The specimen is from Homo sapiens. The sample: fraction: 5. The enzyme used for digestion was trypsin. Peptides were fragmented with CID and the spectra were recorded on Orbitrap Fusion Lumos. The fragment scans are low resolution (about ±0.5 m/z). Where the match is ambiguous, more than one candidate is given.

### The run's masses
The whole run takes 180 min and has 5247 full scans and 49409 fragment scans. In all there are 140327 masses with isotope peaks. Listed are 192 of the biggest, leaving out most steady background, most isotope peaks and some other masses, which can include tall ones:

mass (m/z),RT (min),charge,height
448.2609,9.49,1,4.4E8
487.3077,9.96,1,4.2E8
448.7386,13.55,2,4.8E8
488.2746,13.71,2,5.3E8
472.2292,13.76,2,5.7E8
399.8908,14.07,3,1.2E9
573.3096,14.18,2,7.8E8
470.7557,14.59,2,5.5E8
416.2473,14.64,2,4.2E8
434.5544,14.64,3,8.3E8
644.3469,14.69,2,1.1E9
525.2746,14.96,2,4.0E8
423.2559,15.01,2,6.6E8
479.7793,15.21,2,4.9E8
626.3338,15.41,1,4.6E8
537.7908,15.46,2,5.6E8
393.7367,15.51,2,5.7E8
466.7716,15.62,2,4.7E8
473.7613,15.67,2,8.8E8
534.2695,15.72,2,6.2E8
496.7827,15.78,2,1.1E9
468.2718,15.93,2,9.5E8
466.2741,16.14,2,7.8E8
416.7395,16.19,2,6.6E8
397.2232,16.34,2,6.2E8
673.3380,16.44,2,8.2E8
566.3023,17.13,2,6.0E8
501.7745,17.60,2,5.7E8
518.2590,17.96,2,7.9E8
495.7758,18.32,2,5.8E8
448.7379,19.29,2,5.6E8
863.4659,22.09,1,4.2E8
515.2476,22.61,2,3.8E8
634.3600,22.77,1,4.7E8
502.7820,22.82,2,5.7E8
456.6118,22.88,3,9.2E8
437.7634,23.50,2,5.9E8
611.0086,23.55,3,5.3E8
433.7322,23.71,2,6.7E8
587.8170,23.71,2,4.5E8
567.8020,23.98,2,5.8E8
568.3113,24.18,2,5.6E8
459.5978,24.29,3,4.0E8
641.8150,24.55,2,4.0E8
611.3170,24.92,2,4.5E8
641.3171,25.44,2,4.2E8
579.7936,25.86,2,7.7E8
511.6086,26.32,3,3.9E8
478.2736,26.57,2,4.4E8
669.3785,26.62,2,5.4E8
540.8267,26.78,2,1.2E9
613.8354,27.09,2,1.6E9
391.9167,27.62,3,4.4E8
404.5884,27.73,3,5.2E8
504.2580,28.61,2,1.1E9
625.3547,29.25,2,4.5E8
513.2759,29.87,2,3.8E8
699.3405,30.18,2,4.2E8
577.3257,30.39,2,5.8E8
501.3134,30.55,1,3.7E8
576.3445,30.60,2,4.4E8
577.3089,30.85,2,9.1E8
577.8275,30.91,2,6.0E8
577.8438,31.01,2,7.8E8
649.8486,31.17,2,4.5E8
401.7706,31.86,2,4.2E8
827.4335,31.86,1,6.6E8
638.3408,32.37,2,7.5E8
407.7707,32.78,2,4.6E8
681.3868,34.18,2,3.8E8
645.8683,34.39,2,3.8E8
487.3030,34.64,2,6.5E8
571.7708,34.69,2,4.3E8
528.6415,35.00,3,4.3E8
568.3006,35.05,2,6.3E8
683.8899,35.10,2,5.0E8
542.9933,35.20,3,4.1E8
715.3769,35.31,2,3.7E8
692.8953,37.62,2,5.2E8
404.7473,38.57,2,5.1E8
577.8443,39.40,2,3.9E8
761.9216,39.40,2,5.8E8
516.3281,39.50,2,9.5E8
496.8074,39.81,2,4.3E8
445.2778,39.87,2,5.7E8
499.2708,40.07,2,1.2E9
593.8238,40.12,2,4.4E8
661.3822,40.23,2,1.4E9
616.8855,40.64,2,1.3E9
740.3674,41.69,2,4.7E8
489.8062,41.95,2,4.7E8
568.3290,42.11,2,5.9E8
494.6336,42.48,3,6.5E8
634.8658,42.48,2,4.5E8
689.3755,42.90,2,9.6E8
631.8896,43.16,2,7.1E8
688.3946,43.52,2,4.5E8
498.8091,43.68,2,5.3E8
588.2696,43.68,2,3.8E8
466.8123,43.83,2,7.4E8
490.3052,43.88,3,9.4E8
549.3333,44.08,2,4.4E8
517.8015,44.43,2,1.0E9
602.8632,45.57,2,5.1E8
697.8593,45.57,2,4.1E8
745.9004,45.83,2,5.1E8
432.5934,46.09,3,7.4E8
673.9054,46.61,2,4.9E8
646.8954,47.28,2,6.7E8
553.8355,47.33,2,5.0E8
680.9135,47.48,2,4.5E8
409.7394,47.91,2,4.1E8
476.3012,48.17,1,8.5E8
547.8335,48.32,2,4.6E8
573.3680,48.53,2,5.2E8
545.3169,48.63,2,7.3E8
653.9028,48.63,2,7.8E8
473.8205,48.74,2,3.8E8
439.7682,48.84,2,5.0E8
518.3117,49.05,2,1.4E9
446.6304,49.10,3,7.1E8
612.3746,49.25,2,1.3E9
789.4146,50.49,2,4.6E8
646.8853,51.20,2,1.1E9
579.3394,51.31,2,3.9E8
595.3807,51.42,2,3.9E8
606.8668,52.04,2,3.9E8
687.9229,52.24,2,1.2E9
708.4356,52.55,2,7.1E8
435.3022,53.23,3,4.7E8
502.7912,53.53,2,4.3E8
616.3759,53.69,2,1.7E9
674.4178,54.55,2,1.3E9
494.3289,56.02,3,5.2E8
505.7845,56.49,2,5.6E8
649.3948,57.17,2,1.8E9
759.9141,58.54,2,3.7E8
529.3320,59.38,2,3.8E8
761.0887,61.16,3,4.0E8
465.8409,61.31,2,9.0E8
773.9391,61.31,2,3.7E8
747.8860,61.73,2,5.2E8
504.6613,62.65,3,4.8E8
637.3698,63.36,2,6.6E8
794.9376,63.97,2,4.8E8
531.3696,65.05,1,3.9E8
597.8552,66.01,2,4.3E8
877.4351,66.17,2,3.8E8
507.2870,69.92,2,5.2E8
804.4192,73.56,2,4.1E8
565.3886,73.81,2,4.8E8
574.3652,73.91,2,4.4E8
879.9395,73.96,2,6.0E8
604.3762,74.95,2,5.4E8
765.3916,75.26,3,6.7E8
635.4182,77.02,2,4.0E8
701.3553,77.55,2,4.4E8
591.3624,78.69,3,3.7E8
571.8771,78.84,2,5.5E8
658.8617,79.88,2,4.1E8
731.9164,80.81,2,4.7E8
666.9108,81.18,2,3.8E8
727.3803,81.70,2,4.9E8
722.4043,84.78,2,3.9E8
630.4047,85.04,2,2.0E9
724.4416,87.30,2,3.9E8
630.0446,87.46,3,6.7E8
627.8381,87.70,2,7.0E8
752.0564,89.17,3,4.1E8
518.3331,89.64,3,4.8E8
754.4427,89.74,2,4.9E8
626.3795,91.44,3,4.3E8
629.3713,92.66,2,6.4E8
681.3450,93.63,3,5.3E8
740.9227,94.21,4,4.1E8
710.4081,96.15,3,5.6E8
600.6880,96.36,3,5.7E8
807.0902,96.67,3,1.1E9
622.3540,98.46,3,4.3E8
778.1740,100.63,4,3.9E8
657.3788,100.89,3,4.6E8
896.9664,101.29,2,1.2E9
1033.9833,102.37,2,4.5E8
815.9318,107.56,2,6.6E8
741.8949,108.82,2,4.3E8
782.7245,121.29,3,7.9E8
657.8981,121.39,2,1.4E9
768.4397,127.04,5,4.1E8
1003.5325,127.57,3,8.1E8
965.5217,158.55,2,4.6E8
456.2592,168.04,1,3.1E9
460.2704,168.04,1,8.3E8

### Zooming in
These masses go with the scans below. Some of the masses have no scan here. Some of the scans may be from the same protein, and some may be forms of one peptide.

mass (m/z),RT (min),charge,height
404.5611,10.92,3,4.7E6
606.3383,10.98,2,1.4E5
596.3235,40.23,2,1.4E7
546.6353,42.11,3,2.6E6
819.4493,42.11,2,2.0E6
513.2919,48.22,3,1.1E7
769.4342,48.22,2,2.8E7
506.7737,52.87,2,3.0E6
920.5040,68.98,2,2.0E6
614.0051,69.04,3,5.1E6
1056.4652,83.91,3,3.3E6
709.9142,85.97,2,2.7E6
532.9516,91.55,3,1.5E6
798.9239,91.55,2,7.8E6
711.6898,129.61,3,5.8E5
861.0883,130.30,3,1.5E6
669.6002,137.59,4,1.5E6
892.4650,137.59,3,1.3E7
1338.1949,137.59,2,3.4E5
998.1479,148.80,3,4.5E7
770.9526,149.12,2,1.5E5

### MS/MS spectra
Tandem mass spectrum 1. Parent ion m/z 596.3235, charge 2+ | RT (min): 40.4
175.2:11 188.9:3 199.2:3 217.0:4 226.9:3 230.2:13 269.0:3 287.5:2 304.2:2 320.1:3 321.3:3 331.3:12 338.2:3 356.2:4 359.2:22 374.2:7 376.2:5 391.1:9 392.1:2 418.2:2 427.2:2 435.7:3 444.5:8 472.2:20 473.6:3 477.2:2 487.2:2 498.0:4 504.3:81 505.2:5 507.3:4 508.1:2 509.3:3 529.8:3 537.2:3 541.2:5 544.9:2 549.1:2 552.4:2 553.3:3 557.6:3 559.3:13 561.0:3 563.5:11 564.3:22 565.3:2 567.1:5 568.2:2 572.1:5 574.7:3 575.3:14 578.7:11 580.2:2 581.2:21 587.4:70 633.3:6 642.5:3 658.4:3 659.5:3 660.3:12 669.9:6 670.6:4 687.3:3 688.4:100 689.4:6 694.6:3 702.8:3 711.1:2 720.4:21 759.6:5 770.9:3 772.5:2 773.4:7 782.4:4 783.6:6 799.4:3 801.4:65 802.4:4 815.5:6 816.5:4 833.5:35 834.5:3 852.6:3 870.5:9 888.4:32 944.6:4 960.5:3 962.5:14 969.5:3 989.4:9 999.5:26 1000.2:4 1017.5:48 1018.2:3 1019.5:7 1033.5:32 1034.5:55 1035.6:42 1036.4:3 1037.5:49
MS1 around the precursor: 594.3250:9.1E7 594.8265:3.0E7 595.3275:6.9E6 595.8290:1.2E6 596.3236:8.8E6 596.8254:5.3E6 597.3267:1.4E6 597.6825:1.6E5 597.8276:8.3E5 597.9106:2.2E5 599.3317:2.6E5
Best hit: [+229.1629]-ELSEISER
Certainty: 99%
From: Kanadaptin (SLC4A1AP, Q9BWU0)
Fragment matches: 175.2 [y1]; 304.2 [y2]; 331.3 [a1]; 359.2 [b1]; 391.1 [y3]; 392.1 [y3 isotope]; 472.2 [b2]; 487.2 [y4-NH3]; 504.3 [y4]; 505.2 [y4 isotope]; 541.2 [b3-H2O]; 559.3 [b3]; 587.4 [parent-H2O++]; 633.3 [y5]; 660.3 [a4]; 688.4 [b4]; 689.4 [b4 isotope]; 720.4 [y6]; 801.4 [b5]; 802.4 [b5 isotope]; 815.5 [y7-H2O]; 816.5 [y7-H2O isotope]; 833.5 [y7]; 834.5 [y7 isotope]; 870.5 [b6-H2O]; 888.4 [b6]; 999.5 [b7-H2O]; 1017.5 [b7]

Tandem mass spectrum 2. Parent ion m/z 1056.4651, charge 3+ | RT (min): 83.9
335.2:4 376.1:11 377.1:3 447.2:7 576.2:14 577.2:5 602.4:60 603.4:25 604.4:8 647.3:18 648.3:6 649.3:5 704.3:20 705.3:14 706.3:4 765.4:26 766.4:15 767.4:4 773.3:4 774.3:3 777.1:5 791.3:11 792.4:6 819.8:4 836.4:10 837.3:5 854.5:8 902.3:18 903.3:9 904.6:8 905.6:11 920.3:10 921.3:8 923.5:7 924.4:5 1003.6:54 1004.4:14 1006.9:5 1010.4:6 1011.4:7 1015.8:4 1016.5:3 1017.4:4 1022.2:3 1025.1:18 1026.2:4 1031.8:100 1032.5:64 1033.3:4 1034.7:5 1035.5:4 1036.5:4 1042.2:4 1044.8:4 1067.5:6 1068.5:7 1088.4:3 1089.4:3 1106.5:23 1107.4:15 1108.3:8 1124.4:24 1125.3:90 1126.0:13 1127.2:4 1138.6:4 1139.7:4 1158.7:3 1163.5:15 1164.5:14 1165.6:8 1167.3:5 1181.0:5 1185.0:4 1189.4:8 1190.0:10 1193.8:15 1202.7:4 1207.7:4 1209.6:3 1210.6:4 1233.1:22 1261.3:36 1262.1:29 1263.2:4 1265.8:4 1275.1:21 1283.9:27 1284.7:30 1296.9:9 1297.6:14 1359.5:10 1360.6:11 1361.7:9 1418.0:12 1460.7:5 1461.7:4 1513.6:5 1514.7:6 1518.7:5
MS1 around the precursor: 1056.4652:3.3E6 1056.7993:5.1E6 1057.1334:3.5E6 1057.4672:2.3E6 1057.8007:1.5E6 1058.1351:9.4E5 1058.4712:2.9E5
Best hit: [+42.0106]-MMAAEAGSEEGGPVTAGAGGGGAAAGSSAYPAVC[+57.0215]R
Certainty: 99%
From: Ras GTPase-activating protein 1 (RASA1, P20936)
Fragment matches: 335.2 [y2]; 376.1 [b3]; 377.1 [b3 isotope]; 447.2 [b4]; 576.2 [b5]; 577.2 [b5 isotope]; 602.4 [y5]; 603.4 [y5 isotope]; 647.3 [b6]; 648.3 [b6 isotope]; 704.3 [b7]; 765.4 [y6]; 766.4 [y6 isotope]; 773.3 [b8-H2O]; 791.3 [b8]; 792.4 [b8 isotope]; 836.4 [y7]; 837.3 [y7 isotope]; 854.5 [y20++]; 902.3 [b9-H2O]; 903.3 [b9-H2O isotope]; 920.3 [b9]; 923.5 [y8]; 924.4 [y8 isotope]; 1031.8 [y24++]; 1067.5 [y10]; 1106.5 [b11]; 1107.4 [b11 isotope]; 1124.4 [y26++]; 1138.6 [y11]; 1139.7 [y11 isotope]; 1163.5 [b12]; 1189.4 [y27++]; 1209.6 [y12]; 1261.3 [y29++]; 1283.9 [b30++]; 1296.9 [y30++]; 1359.5 [b14]; 1460.7 [b15]; 1461.7 [b15 isotope]

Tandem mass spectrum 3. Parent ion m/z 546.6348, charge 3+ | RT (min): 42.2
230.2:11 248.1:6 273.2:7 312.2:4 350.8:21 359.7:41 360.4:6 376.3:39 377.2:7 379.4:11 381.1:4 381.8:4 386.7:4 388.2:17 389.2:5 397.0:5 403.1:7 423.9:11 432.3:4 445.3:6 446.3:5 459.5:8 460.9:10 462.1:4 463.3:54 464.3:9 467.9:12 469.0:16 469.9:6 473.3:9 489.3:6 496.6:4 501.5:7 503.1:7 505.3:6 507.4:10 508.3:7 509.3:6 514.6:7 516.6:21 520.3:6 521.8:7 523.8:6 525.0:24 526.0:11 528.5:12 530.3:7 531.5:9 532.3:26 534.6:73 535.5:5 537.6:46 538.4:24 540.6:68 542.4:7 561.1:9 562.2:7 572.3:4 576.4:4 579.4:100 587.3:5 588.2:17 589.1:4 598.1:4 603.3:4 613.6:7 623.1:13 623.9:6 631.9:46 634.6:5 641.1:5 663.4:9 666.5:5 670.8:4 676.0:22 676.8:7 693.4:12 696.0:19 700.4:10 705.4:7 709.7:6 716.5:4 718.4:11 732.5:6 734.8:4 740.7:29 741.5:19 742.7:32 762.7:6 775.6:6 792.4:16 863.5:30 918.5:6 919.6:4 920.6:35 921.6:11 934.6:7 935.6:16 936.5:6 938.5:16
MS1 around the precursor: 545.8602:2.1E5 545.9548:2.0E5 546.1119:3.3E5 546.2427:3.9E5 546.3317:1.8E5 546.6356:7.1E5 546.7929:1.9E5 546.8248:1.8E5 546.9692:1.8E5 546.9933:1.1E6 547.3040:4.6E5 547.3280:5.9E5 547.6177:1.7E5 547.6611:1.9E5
Best hit: [+229.1629]-TTSLC[+57.0215]AGPSASK[+229.1629]
Certainty: 99%
From: Kanadaptin (SLC4A1AP, Q9BWU0)
Fragment matches: 359.7 [y5++]; 376.3 [y1]; 377.2 [y1 isotope]; 379.4 [y6-H2O++]; 388.2 [y6++]; 423.9 [y7++]; 432.3 [b2]; 445.3 [y2-H2O]; 460.9 [b7++]; 463.3 [y2]; 464.3 [y2 isotope]; 540.6 [parent-H2O+++]; 579.4 [b10-H2O++]; 588.2 [b10++]; 631.9 [b11++]; 718.4 [y5]; 792.4 [b5]; 863.5 [b6]; 920.6 [b7]; 921.6 [b7 isotope]

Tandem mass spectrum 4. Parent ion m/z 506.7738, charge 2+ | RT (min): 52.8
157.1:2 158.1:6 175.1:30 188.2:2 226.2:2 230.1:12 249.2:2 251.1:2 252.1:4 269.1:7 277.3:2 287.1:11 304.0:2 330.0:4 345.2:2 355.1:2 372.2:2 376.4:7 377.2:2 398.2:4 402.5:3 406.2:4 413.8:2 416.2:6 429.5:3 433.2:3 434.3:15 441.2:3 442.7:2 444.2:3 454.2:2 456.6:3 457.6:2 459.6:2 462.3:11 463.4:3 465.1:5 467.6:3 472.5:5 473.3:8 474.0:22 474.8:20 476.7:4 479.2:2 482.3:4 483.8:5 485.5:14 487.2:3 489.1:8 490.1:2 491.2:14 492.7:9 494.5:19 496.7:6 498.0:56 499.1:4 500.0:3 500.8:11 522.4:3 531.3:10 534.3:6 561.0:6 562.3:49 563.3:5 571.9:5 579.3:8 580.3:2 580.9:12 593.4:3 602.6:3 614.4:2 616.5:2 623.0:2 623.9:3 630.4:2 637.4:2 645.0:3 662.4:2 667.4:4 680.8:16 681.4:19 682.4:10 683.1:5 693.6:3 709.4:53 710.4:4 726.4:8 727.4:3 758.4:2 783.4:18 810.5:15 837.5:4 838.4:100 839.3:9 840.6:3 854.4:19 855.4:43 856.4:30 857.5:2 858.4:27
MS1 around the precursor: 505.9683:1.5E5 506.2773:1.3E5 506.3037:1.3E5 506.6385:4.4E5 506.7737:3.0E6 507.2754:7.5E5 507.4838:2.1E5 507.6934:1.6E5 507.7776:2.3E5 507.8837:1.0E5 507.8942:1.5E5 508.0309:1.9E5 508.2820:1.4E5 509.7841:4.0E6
Best hit: [+229.1629]-GFGAFER
Certainty: 99%
From: Protein AATF (AATF, Q9NY61)
Fragment matches: 158.1 [y1-NH3]; 175.1 [y1]; 287.1 [b1 or y2-NH3]; 406.2 [a2]; 416.2 [b2-H2O]; 433.2 [y3-H2O]; 434.3 [b2]; 473.3 [b3-H2O]; 491.2 [b3]; 498.0 [parent-H2O++]; 534.3 [a4]; 562.3 [b4]; 563.3 [b4 isotope]; 579.3 [y5]; 580.3 [y5 isotope]; 681.4 [a5]; 709.4 [b5]; 710.4 [b5 isotope]; 726.4 [y6]; 727.4 [y6 isotope]; 810.5 [a6]; 838.4 [b6]; 839.3 [b6 isotope]

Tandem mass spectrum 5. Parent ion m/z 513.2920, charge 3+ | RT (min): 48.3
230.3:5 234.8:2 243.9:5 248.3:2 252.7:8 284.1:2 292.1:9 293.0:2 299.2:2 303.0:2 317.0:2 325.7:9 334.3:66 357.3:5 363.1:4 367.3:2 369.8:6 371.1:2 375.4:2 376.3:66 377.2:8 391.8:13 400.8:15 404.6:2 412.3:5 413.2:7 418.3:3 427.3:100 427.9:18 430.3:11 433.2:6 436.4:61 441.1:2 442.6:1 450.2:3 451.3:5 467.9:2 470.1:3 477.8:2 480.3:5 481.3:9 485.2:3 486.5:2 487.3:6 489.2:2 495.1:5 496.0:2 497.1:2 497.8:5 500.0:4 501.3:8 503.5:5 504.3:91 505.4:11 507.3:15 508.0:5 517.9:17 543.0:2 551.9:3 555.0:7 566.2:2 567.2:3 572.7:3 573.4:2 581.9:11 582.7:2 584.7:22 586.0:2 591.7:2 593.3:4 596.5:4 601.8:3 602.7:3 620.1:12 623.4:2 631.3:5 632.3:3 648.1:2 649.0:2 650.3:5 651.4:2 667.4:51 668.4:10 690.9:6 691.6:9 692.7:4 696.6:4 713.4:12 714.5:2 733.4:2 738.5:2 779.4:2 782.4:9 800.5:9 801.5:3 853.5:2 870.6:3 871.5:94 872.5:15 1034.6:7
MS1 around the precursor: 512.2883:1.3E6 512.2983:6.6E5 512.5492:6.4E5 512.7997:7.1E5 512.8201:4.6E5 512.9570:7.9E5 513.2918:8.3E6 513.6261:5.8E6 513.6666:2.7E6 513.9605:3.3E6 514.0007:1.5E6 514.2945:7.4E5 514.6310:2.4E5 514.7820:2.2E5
Best hit: [+229.1629]-LSPGESAYQK[+229.1629]
Certainty: 99%
From: Phostensin (PPP1R18, Q6NYC8)
Fragment matches: 334.3 [y3++]; 376.3 [y1]; 377.2 [y1 isotope]; 391.8 [b6-H2O++]; 400.8 [b6++]; 412.3 [b2-H2O]; 427.3 [b7-H2O++]; 430.3 [b2]; 436.4 [b7++]; 487.3 [y2-NH3]; 504.3 [y2]; 505.4 [y2 isotope]; 507.3 [parent-H2O+++]; 517.9 [b8++]; 581.9 [b9++]; 667.4 [y3]; 668.4 [y3 isotope]; 713.4 [b5]; 714.5 [b5 isotope]; 738.5 [y4]; 782.4 [b6-H2O]; 800.5 [b6]; 801.5 [b6 isotope]; 853.5 [b7-H2O]; 871.5 [b7]; 872.5 [b7 isotope]; 1034.6 [b8]

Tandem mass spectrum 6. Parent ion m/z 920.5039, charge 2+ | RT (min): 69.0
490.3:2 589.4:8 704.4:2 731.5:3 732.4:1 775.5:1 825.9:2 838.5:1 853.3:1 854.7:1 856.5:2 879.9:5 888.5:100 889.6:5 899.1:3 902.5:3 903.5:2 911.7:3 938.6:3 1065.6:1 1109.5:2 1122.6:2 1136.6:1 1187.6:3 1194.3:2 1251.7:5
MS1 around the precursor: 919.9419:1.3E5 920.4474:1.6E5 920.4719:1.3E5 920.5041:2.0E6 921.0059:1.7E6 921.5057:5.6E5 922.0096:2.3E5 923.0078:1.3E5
Best hit: [+229.1629]-VQNM[+15.9949]ALYADVGGK[+229.1629]
Certainty: 90%
From: Translocon-associated protein subunit delta (SSR4, P51571)
Fragment matches: 490.3 [y3]; 589.4 [y4]; 704.4 [y5]; 902.5 [b6]; 903.5 [b6 isotope]; 911.7 [parent-H2O++]; 938.6 [y7]; 1065.6 [b7]; 1136.6 [b8]

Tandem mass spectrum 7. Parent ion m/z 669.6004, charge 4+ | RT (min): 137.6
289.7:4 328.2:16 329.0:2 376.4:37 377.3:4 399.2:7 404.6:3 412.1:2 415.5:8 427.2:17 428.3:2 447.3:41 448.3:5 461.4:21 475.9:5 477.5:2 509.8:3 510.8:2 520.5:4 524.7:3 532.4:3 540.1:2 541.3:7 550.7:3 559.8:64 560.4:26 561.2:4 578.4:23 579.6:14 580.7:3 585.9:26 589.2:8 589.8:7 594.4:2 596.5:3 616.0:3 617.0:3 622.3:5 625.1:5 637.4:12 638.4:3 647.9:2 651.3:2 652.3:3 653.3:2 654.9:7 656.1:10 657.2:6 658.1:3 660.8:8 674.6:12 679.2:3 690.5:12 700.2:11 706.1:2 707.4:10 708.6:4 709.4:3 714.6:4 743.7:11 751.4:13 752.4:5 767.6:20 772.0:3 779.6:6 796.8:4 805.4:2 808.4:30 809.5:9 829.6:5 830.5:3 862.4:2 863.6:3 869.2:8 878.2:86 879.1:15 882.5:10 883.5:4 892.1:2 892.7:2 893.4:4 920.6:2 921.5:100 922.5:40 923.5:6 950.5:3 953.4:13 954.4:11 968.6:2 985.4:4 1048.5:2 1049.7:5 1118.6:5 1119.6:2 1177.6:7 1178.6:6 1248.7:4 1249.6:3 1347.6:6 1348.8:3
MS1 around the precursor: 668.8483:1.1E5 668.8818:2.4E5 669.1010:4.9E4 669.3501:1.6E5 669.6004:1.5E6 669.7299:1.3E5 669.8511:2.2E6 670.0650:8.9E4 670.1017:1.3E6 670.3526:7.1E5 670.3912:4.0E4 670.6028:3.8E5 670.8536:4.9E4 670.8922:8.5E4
Best hit: [+229.1629]-QSSFEIPDDVPLPAGWEMAK[+229.1629]
Certainty: 99%
From: Transcriptional coactivator YAP1 (YAP1, P46937)
Fragment matches: 376.4 [y1]; 377.3 [y1 isotope]; 427.2 [b2-H2O]; 447.3 [y2]; 448.3 [y2 isotope]; 461.4 [b6++]; 532.4 [b3]; 559.8 [y8++]; 578.4 [y3]; 674.6 [b10++]; 707.4 [y4]; 708.6 [y4 isotope]; 772.0 [y12++]; 808.4 [b5]; 809.5 [b5 isotope]; 829.6 [y13++]; 869.2 [y14-H2O++]; 878.2 [y14++]; 921.5 [b6]; 922.5 [b6 isotope]; 950.5 [y6]; 1118.6 [y8]; 1119.6 [y8 isotope]; 1248.7 [b9]; 1249.6 [b9 isotope]; 1347.6 [b10]; 1348.8 [b10 isotope]

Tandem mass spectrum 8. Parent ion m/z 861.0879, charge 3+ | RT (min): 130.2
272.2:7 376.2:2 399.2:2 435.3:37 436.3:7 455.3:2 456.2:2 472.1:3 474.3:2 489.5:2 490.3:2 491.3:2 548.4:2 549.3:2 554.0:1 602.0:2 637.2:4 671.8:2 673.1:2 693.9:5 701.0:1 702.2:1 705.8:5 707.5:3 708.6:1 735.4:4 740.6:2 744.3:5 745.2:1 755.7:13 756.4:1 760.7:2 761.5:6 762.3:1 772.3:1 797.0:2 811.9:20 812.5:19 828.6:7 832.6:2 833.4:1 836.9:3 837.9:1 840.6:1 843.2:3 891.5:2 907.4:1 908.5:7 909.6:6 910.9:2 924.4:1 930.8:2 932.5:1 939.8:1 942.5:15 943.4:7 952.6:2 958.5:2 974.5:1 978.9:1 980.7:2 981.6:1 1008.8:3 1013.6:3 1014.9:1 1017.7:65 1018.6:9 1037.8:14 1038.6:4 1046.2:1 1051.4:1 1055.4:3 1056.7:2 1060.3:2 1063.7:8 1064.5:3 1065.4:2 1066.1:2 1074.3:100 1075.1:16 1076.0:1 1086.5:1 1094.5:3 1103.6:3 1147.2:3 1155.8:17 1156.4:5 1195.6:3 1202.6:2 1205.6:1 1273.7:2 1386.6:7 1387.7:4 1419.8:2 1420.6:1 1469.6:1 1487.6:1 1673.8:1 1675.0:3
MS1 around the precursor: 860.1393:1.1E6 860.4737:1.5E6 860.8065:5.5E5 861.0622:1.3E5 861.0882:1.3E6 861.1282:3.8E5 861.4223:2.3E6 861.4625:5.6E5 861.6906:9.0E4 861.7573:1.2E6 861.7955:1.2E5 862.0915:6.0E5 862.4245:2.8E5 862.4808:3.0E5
Best hit: [+229.1629]-DEGGNQQDEAITWFNVIYPR
Certainty: 99%
From: Bifunctional arginine demethylase and lysyl-hydroxylase JMJD6 (JMJD6, Q6NYC1)
Fragment matches: 272.2 [y2]; 435.3 [y3]; 436.3 [y3 isotope]; 637.2 [b10++]; 693.9 [b11++]; 735.4 [b12-H2O++]; 761.5 [y6]; 762.3 [y6 isotope]; 812.5 [y13++]; 908.5 [y7]; 958.5 [b7]; 1017.7 [b16++]; 1055.4 [b8-H2O]; 1074.3 [b17++]; 1094.5 [y8]; 1155.8 [b18++]; 1195.6 [y9]; 1273.7 [b10]; 1386.6 [b11]; 1387.7 [b11 isotope]; 1673.8 [b13]

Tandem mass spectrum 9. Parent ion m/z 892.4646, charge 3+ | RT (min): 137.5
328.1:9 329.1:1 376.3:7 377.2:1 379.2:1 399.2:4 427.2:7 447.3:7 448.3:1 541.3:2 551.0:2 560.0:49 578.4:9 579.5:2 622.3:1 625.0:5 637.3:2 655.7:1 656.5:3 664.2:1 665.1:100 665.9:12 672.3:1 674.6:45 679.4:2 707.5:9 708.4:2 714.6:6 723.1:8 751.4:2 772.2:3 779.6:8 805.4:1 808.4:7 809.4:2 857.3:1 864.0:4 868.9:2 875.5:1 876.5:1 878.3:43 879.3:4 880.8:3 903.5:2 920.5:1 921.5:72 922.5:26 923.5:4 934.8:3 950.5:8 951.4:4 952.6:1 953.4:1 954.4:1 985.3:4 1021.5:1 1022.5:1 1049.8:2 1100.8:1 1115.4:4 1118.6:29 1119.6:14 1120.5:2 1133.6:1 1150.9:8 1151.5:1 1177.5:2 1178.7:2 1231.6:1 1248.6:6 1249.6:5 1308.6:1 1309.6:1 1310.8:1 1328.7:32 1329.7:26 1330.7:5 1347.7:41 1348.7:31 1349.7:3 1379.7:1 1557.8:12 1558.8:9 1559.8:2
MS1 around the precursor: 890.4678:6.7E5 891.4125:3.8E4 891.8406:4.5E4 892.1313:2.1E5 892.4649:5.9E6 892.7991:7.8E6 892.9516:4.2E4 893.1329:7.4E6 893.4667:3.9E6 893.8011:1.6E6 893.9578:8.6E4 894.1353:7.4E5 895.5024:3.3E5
The same neutral mass as scan 7, in a different charge state and at about the same time. Shared peaks include that scan's y2, y3, y4, y6, y8, y8++, y12++ and y14++.
Best hit: [+229.1629]-QSSFEIPDDVPLPAGWEMAK[+229.1629]
Certainty: 99%
From: Transcriptional coactivator YAP1 (YAP1, P46937)
Fragment matches: 376.3 [y1]; 377.2 [y1 isotope]; 427.2 [b2-H2O]; 447.3 [y2]; 448.3 [y2 isotope]; 560.0 [y8++]; 578.4 [y3]; 579.5 [y3 isotope]; 665.1 [y10++]; 674.6 [b10++]; 707.5 [y4]; 708.4 [y4 isotope]; 723.1 [b11++]; 772.2 [y12++]; 779.6 [b12++]; 808.4 [b5]; 809.4 [b5 isotope]; 878.3 [y14++]; 921.5 [b6]; 922.5 [b6 isotope]; 934.8 [y15++]; 950.5 [y6]; 951.4 [y6 isotope]; 1049.8 [b17++]; 1118.6 [y8]; 1119.6 [y8 isotope]; 1248.6 [b9]; 1249.6 [b9 isotope]; 1328.7 [y10]; 1347.7 [b10]; 1348.7 [b10 isotope]; 1557.8 [b12]; 1558.8 [b12 isotope]

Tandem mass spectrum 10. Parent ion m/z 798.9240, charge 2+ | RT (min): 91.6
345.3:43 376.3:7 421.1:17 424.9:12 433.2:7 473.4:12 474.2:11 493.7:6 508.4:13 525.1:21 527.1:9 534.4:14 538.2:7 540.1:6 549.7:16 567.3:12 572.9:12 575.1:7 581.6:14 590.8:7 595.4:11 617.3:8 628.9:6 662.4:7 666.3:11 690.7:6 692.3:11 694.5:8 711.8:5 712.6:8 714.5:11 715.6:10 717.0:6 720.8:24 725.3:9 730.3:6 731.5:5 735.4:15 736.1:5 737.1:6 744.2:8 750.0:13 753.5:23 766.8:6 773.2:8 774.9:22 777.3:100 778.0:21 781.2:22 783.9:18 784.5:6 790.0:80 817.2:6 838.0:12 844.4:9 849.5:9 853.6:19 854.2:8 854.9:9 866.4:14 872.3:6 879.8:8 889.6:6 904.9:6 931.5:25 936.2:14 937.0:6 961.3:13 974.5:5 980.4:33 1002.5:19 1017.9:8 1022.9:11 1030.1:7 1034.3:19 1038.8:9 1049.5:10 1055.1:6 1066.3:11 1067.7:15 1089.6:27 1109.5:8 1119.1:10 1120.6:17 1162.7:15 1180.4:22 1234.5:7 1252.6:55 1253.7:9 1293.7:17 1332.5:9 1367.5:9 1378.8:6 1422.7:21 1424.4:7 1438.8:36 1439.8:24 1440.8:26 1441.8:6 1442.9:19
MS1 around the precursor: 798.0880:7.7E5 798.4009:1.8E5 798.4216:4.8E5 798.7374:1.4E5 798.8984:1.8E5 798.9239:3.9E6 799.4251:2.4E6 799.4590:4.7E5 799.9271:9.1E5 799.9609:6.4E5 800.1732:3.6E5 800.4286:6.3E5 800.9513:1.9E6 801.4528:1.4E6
Best hit: [+229.1629]-DYSASINSLLER
Certainty: 99%
From: Nesprin-2 (SYNE2, Q8WXH0)
Fragment matches: 345.3 [b1]; 508.4 [b2]; 567.3 [a3]; 595.4 [b3]; 617.3 [y5]; 666.3 [b4]; 725.3 [a5]; 735.4 [b5-H2O]; 790.0 [parent-H2O++]; 844.4 [y7]; 866.4 [b6]; 931.5 [y8]; 980.4 [b7]; 1002.5 [y9]; 1049.5 [b8-H2O]; 1089.6 [y10]; 1252.6 [y11]; 1253.7 [y11 isotope]; 1293.7 [b10]; 1422.7 [b11]

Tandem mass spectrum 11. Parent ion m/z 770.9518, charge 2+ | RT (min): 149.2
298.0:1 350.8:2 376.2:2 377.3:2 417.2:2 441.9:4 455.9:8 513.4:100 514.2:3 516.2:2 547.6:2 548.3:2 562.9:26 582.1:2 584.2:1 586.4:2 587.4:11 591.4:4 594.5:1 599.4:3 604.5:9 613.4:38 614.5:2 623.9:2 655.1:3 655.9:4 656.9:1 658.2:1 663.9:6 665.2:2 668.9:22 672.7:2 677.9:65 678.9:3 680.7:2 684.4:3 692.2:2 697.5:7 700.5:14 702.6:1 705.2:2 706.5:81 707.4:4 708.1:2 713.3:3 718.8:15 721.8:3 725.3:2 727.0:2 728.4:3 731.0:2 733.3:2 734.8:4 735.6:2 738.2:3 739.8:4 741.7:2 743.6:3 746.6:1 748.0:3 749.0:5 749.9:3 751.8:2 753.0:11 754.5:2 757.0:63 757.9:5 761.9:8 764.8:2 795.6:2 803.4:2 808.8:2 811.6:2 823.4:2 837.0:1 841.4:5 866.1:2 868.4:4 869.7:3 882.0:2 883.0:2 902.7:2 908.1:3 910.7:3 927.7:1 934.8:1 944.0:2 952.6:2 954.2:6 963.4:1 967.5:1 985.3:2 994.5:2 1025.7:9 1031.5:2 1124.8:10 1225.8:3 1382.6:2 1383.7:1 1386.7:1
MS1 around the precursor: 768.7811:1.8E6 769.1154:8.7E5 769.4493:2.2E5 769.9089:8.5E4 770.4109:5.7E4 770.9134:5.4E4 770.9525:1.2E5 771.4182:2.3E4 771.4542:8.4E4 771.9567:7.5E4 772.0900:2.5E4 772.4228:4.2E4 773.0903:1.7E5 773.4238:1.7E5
Best hit: no reliable match

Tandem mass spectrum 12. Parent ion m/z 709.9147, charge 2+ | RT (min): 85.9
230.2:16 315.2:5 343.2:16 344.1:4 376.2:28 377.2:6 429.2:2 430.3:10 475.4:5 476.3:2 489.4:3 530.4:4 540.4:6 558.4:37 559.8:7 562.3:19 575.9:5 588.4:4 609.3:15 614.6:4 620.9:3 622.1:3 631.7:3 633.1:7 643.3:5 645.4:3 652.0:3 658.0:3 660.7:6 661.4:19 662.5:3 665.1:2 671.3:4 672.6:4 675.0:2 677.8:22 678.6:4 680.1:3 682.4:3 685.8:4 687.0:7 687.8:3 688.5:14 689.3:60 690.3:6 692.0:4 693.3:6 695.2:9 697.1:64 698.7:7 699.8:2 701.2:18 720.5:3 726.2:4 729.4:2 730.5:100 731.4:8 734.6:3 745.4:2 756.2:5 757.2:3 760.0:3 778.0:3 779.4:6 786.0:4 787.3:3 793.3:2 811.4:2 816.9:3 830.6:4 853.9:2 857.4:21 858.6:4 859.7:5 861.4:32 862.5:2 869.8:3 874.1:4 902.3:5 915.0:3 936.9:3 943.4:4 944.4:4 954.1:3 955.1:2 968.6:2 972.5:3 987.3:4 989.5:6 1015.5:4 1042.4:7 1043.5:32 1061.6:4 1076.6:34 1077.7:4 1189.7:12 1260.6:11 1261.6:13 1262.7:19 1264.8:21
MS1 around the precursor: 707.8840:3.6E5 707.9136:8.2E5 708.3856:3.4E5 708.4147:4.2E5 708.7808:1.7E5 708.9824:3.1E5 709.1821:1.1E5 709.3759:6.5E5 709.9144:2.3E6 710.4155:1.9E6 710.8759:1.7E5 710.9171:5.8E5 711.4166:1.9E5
Best hit: [+229.1629]-LSQMPAWK[+229.1629]
Certainty: 99%
From: Phostensin (PPP1R18, Q6NYC8)
Fragment matches: 315.2 [a1]; 343.2 [b1]; 376.2 [y1]; 377.2 [y1 isotope]; 430.3 [b2]; 530.4 [a3]; 540.4 [b3-H2O]; 558.4 [b3]; 562.3 [y2]; 661.4 [a4]; 671.3 [b4-H2O]; 689.3 [b4]; 690.3 [b4 isotope]; 701.2 [parent-H2O++]; 730.5 [y4]; 731.4 [y4 isotope]; 857.4 [b6]; 858.6 [b6 isotope]; 861.4 [y5]; 862.5 [y5 isotope]; 972.5 [y6-NH3]; 989.5 [y6]; 1043.5 [b7]; 1076.6 [y7]; 1077.7 [y7 isotope]

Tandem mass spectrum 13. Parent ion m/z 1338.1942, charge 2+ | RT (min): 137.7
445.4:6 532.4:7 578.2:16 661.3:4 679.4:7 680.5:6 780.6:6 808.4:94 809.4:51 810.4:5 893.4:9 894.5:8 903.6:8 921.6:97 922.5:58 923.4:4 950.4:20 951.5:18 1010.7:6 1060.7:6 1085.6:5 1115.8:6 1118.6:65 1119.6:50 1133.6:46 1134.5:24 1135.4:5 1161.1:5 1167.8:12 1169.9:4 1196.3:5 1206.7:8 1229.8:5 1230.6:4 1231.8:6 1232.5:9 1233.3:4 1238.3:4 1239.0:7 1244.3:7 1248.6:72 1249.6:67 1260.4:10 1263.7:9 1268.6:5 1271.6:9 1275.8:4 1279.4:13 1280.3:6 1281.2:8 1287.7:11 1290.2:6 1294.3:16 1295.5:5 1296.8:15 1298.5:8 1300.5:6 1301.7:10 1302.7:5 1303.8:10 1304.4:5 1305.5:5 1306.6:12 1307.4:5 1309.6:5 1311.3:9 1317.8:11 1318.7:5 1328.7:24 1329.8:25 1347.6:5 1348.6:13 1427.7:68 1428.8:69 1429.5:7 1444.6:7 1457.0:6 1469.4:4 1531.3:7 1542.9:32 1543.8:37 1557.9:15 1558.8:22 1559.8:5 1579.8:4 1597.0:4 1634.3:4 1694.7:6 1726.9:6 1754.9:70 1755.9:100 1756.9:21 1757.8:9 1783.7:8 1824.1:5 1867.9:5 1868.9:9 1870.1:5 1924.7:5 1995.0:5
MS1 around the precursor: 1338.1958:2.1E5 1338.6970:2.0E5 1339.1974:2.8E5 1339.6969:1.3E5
Same neutral mass as scan 7, in a different charge state and at about the same time. Shared peaks include that scan's b3, b5, b6, b9, b10, y3, y6 and y8.
Best hit: [+229.1629]-QSSFEIPDDVPLPAGWEMAK[+229.1629]
Certainty: 99%
From: Transcriptional coactivator YAP1 (YAP1, P46937)
Fragment matches: 532.4 [b3]; 578.2 [y3]; 661.3 [b4-H2O]; 679.4 [b4]; 808.4 [b5]; 809.4 [b5 isotope]; 893.4 [y5]; 921.6 [b6]; 922.5 [b6 isotope]; 950.4 [y6]; 1118.6 [y8]; 1119.6 [y8 isotope]; 1133.6 [b8]; 1134.5 [b8 isotope]; 1231.8 [y9]; 1248.6 [b9]; 1249.6 [b9 isotope]; 1328.7 [y10]; 1347.6 [b10]; 1427.7 [y11]; 1428.8 [y11 isotope]; 1444.6 [b11]; 1542.9 [y12]; 1543.8 [y12 isotope]; 1557.9 [b12]; 1754.9 [y14]; 1867.9 [y15]

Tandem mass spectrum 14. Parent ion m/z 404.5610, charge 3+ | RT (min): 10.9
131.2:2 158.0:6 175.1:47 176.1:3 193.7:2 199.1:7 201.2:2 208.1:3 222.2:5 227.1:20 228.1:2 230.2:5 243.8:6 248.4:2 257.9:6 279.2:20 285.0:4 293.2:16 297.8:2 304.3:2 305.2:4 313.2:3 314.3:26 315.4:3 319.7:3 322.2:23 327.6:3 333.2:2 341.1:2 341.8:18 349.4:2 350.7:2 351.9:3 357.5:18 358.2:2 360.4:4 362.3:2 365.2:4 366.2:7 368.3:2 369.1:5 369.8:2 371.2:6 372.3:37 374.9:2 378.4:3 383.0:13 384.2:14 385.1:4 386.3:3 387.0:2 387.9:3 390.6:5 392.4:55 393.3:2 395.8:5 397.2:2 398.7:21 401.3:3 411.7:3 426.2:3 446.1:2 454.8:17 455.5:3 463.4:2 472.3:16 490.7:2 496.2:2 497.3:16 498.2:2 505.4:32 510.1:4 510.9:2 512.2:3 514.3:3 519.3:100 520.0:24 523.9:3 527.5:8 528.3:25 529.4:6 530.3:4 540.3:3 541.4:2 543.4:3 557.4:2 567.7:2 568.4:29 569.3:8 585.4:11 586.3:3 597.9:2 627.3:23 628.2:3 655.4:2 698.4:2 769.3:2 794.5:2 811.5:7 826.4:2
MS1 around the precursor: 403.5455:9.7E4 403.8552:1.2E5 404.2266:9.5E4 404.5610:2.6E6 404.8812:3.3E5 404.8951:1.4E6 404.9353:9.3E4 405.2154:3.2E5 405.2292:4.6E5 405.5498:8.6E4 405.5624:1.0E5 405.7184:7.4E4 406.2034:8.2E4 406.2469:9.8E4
Best hit: [+229.1629]-RGAAPEPER
Certainty: 99%
From: Telomerase reverse transcriptase (TERT, O14746)
Fragment matches: 175.1 [y1]; 293.2 [b4++]; 314.3 [y5++]; 341.8 [b5++]; 384.2 [y3-NH3]; 398.7 [parent-H2O+++]; 401.3 [y3]; 454.8 [b7++]; 497.3 [b3-NH3]; 498.2 [b3-NH3 isotope]; 514.3 [b3]; 519.3 [b8++]; 585.4 [b4]; 586.3 [b4 isotope]; 627.3 [y5]; 628.2 [y5 isotope]; 811.5 [b6]; 826.4 [y8]

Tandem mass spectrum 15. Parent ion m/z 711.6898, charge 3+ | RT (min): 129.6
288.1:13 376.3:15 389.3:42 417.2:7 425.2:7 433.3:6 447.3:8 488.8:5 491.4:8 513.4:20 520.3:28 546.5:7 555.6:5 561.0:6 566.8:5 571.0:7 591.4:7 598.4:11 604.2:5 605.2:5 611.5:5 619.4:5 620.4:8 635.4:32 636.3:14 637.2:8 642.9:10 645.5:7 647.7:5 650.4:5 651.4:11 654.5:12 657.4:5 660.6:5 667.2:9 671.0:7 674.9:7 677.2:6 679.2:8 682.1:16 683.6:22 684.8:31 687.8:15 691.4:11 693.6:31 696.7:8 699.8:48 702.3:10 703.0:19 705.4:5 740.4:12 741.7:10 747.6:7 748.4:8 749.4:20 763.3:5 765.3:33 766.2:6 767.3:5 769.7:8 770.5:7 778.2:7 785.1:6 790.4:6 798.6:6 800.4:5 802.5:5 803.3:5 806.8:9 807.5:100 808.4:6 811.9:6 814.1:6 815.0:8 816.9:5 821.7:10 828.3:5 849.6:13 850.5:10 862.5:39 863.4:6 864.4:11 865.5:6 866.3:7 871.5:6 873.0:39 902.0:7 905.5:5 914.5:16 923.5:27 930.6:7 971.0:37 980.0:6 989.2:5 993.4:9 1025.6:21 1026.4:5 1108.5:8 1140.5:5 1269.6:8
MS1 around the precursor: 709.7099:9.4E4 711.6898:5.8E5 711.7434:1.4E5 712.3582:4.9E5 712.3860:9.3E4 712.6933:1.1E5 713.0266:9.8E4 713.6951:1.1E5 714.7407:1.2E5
Best hit: [+229.1629]-IYDQLYDEVNMMTIR
Certainty: 99%
From: Nesprin-2 (SYNE2, Q8WXH0)
Fragment matches: 288.1 [y2]; 389.3 [y3]; 513.4 [b6++]; 520.3 [y4]; 635.4 [b8++]; 651.4 [y5]; 684.8 [b9++]; 749.4 [b4]; 765.3 [y6]; 766.2 [y6 isotope]; 807.5 [b11++]; 862.5 [b5]; 863.4 [b5 isotope]; 864.4 [y7]; 865.5 [y7 isotope]; 873.0 [b12++]; 914.5 [b13-H2O++]; 923.5 [b13++]; 971.0 [b14-H2O++]; 980.0 [b14++]; 993.4 [y8]; 1025.6 [b6]; 1026.4 [b6 isotope]; 1108.5 [y9]; 1140.5 [b7]; 1269.6 [b8]

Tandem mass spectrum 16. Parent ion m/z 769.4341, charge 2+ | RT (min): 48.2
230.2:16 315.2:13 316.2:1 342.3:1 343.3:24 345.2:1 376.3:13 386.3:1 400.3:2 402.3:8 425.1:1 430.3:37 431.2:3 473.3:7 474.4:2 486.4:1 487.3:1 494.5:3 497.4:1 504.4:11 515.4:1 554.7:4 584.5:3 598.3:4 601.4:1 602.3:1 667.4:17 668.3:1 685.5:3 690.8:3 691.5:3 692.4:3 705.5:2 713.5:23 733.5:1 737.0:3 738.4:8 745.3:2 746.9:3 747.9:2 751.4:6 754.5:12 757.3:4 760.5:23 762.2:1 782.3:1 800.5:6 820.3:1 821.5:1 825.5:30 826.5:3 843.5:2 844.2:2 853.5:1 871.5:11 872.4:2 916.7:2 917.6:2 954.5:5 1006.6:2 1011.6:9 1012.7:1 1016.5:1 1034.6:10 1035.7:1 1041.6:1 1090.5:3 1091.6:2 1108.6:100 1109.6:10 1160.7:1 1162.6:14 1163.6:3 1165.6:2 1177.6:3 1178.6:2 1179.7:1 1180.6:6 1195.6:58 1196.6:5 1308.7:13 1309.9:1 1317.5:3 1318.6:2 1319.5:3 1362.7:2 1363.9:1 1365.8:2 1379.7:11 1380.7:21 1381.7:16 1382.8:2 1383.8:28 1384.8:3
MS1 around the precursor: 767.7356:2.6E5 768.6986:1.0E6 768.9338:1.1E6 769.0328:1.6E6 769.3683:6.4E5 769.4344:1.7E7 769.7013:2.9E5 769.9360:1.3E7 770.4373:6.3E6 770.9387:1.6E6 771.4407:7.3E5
Same neutral mass as scan 5, in a different charge state and at about the same time. The peaks in common include scan 5's b5, b6, b7, b8, y1, y2, y3 and y4.
Best hit: [+229.1629]-LSPGESAYQK[+229.1629]
Certainty: 99%
From: Phostensin (PPP1R18, Q6NYC8)
Fragment matches: 315.2 [a1]; 343.3 [b1]; 376.3 [y1]; 402.3 [a2]; 430.3 [b2]; 431.2 [b2 isotope]; 504.4 [y2]; 554.7 [y8++]; 584.5 [b4]; 598.3 [y9++]; 667.4 [y3]; 668.3 [y3 isotope]; 685.5 [a5]; 713.5 [b5]; 738.4 [y4]; 760.5 [parent-H2O++]; 800.5 [b6]; 825.5 [y5]; 826.5 [y5 isotope]; 871.5 [b7]; 872.4 [b7 isotope]; 954.5 [y6]; 1006.6 [a8]; 1011.6 [y7]; 1012.7 [y7 isotope]; 1034.6 [b8]; 1035.7 [b8 isotope]; 1090.5 [y8-H2O]; 1108.6 [y8]; 1109.6 [y8 isotope]; 1162.6 [b9]; 1163.6 [b9 isotope]; 1177.6 [y9-H2O]; 1195.6 [y9]; 1196.6 [y9 isotope]

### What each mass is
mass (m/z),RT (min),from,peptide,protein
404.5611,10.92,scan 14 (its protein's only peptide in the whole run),[+229.1629]-RGAAPEPER,TERT (rests on one peptide)
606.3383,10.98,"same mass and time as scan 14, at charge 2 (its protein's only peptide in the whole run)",[+229.1629]-RGAAPEPER,TERT (rests on one peptide)
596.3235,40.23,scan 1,[+229.1629]-ELSEISER,SLC4A1AP
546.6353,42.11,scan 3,[+229.1629]-TTSLC[+57.0215]AGPSASK[+229.1629],SLC4A1AP
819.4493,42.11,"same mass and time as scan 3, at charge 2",[+229.1629]-TTSLC[+57.0215]AGPSASK[+229.1629],SLC4A1AP
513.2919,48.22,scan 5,[+229.1629]-LSPGESAYQK[+229.1629],PPP1R18
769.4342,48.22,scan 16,[+229.1629]-LSPGESAYQK[+229.1629],PPP1R18
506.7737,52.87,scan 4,[+229.1629]-GFGAFER,AATF
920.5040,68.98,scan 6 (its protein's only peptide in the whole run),[+229.1629]-VQNM[+15.9949]ALYADVGGK[+229.1629],SSR4 (rests on one peptide)
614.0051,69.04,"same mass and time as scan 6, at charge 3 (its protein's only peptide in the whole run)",[+229.1629]-VQNM[+15.9949]ALYADVGGK[+229.1629],SSR4 (rests on one peptide)
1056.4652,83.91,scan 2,[+42.0106]-MMAAEAGSEEGGPVTAGAGGGGAAAGSSAYPAVC[+57.0215]R,RASA1
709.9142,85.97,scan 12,[+229.1629]-LSQMPAWK[+229.1629],PPP1R18
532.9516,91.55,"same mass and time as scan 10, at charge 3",[+229.1629]-DYSASINSLLER,SYNE2
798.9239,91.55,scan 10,[+229.1629]-DYSASINSLLER,SYNE2
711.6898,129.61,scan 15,[+229.1629]-IYDQLYDEVNMMTIR,SYNE2
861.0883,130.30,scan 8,[+229.1629]-DEGGNQQDEAITWFNVIYPR,JMJD6
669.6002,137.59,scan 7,[+229.1629]-QSSFEIPDDVPLPAGWEMAK[+229.1629],YAP1
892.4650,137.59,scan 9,[+229.1629]-QSSFEIPDDVPLPAGWEMAK[+229.1629],YAP1
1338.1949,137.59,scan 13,[+229.1629]-QSSFEIPDDVPLPAGWEMAK[+229.1629],YAP1
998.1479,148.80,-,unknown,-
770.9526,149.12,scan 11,unknown,-

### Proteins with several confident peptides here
- Scans 1 and 3: 2 peptides of Kanadaptin (SLC4A1AP, Q9BWU0). These scans cover residues 458-465 and 672-683 of its 742 residues.
- Scans 5, 12 and 16: 2 peptides of Phostensin (PPP1R18, Q6NYC8). These scans cover residues 33-40 and 223-232 of its 613 residues.
- Scans 10 and 15: 2 peptides of Nesprin-2 (SYNE2, Q8WXH0). These scans cover residues 1107-1118 and 5281-5295 of its 6885 residues.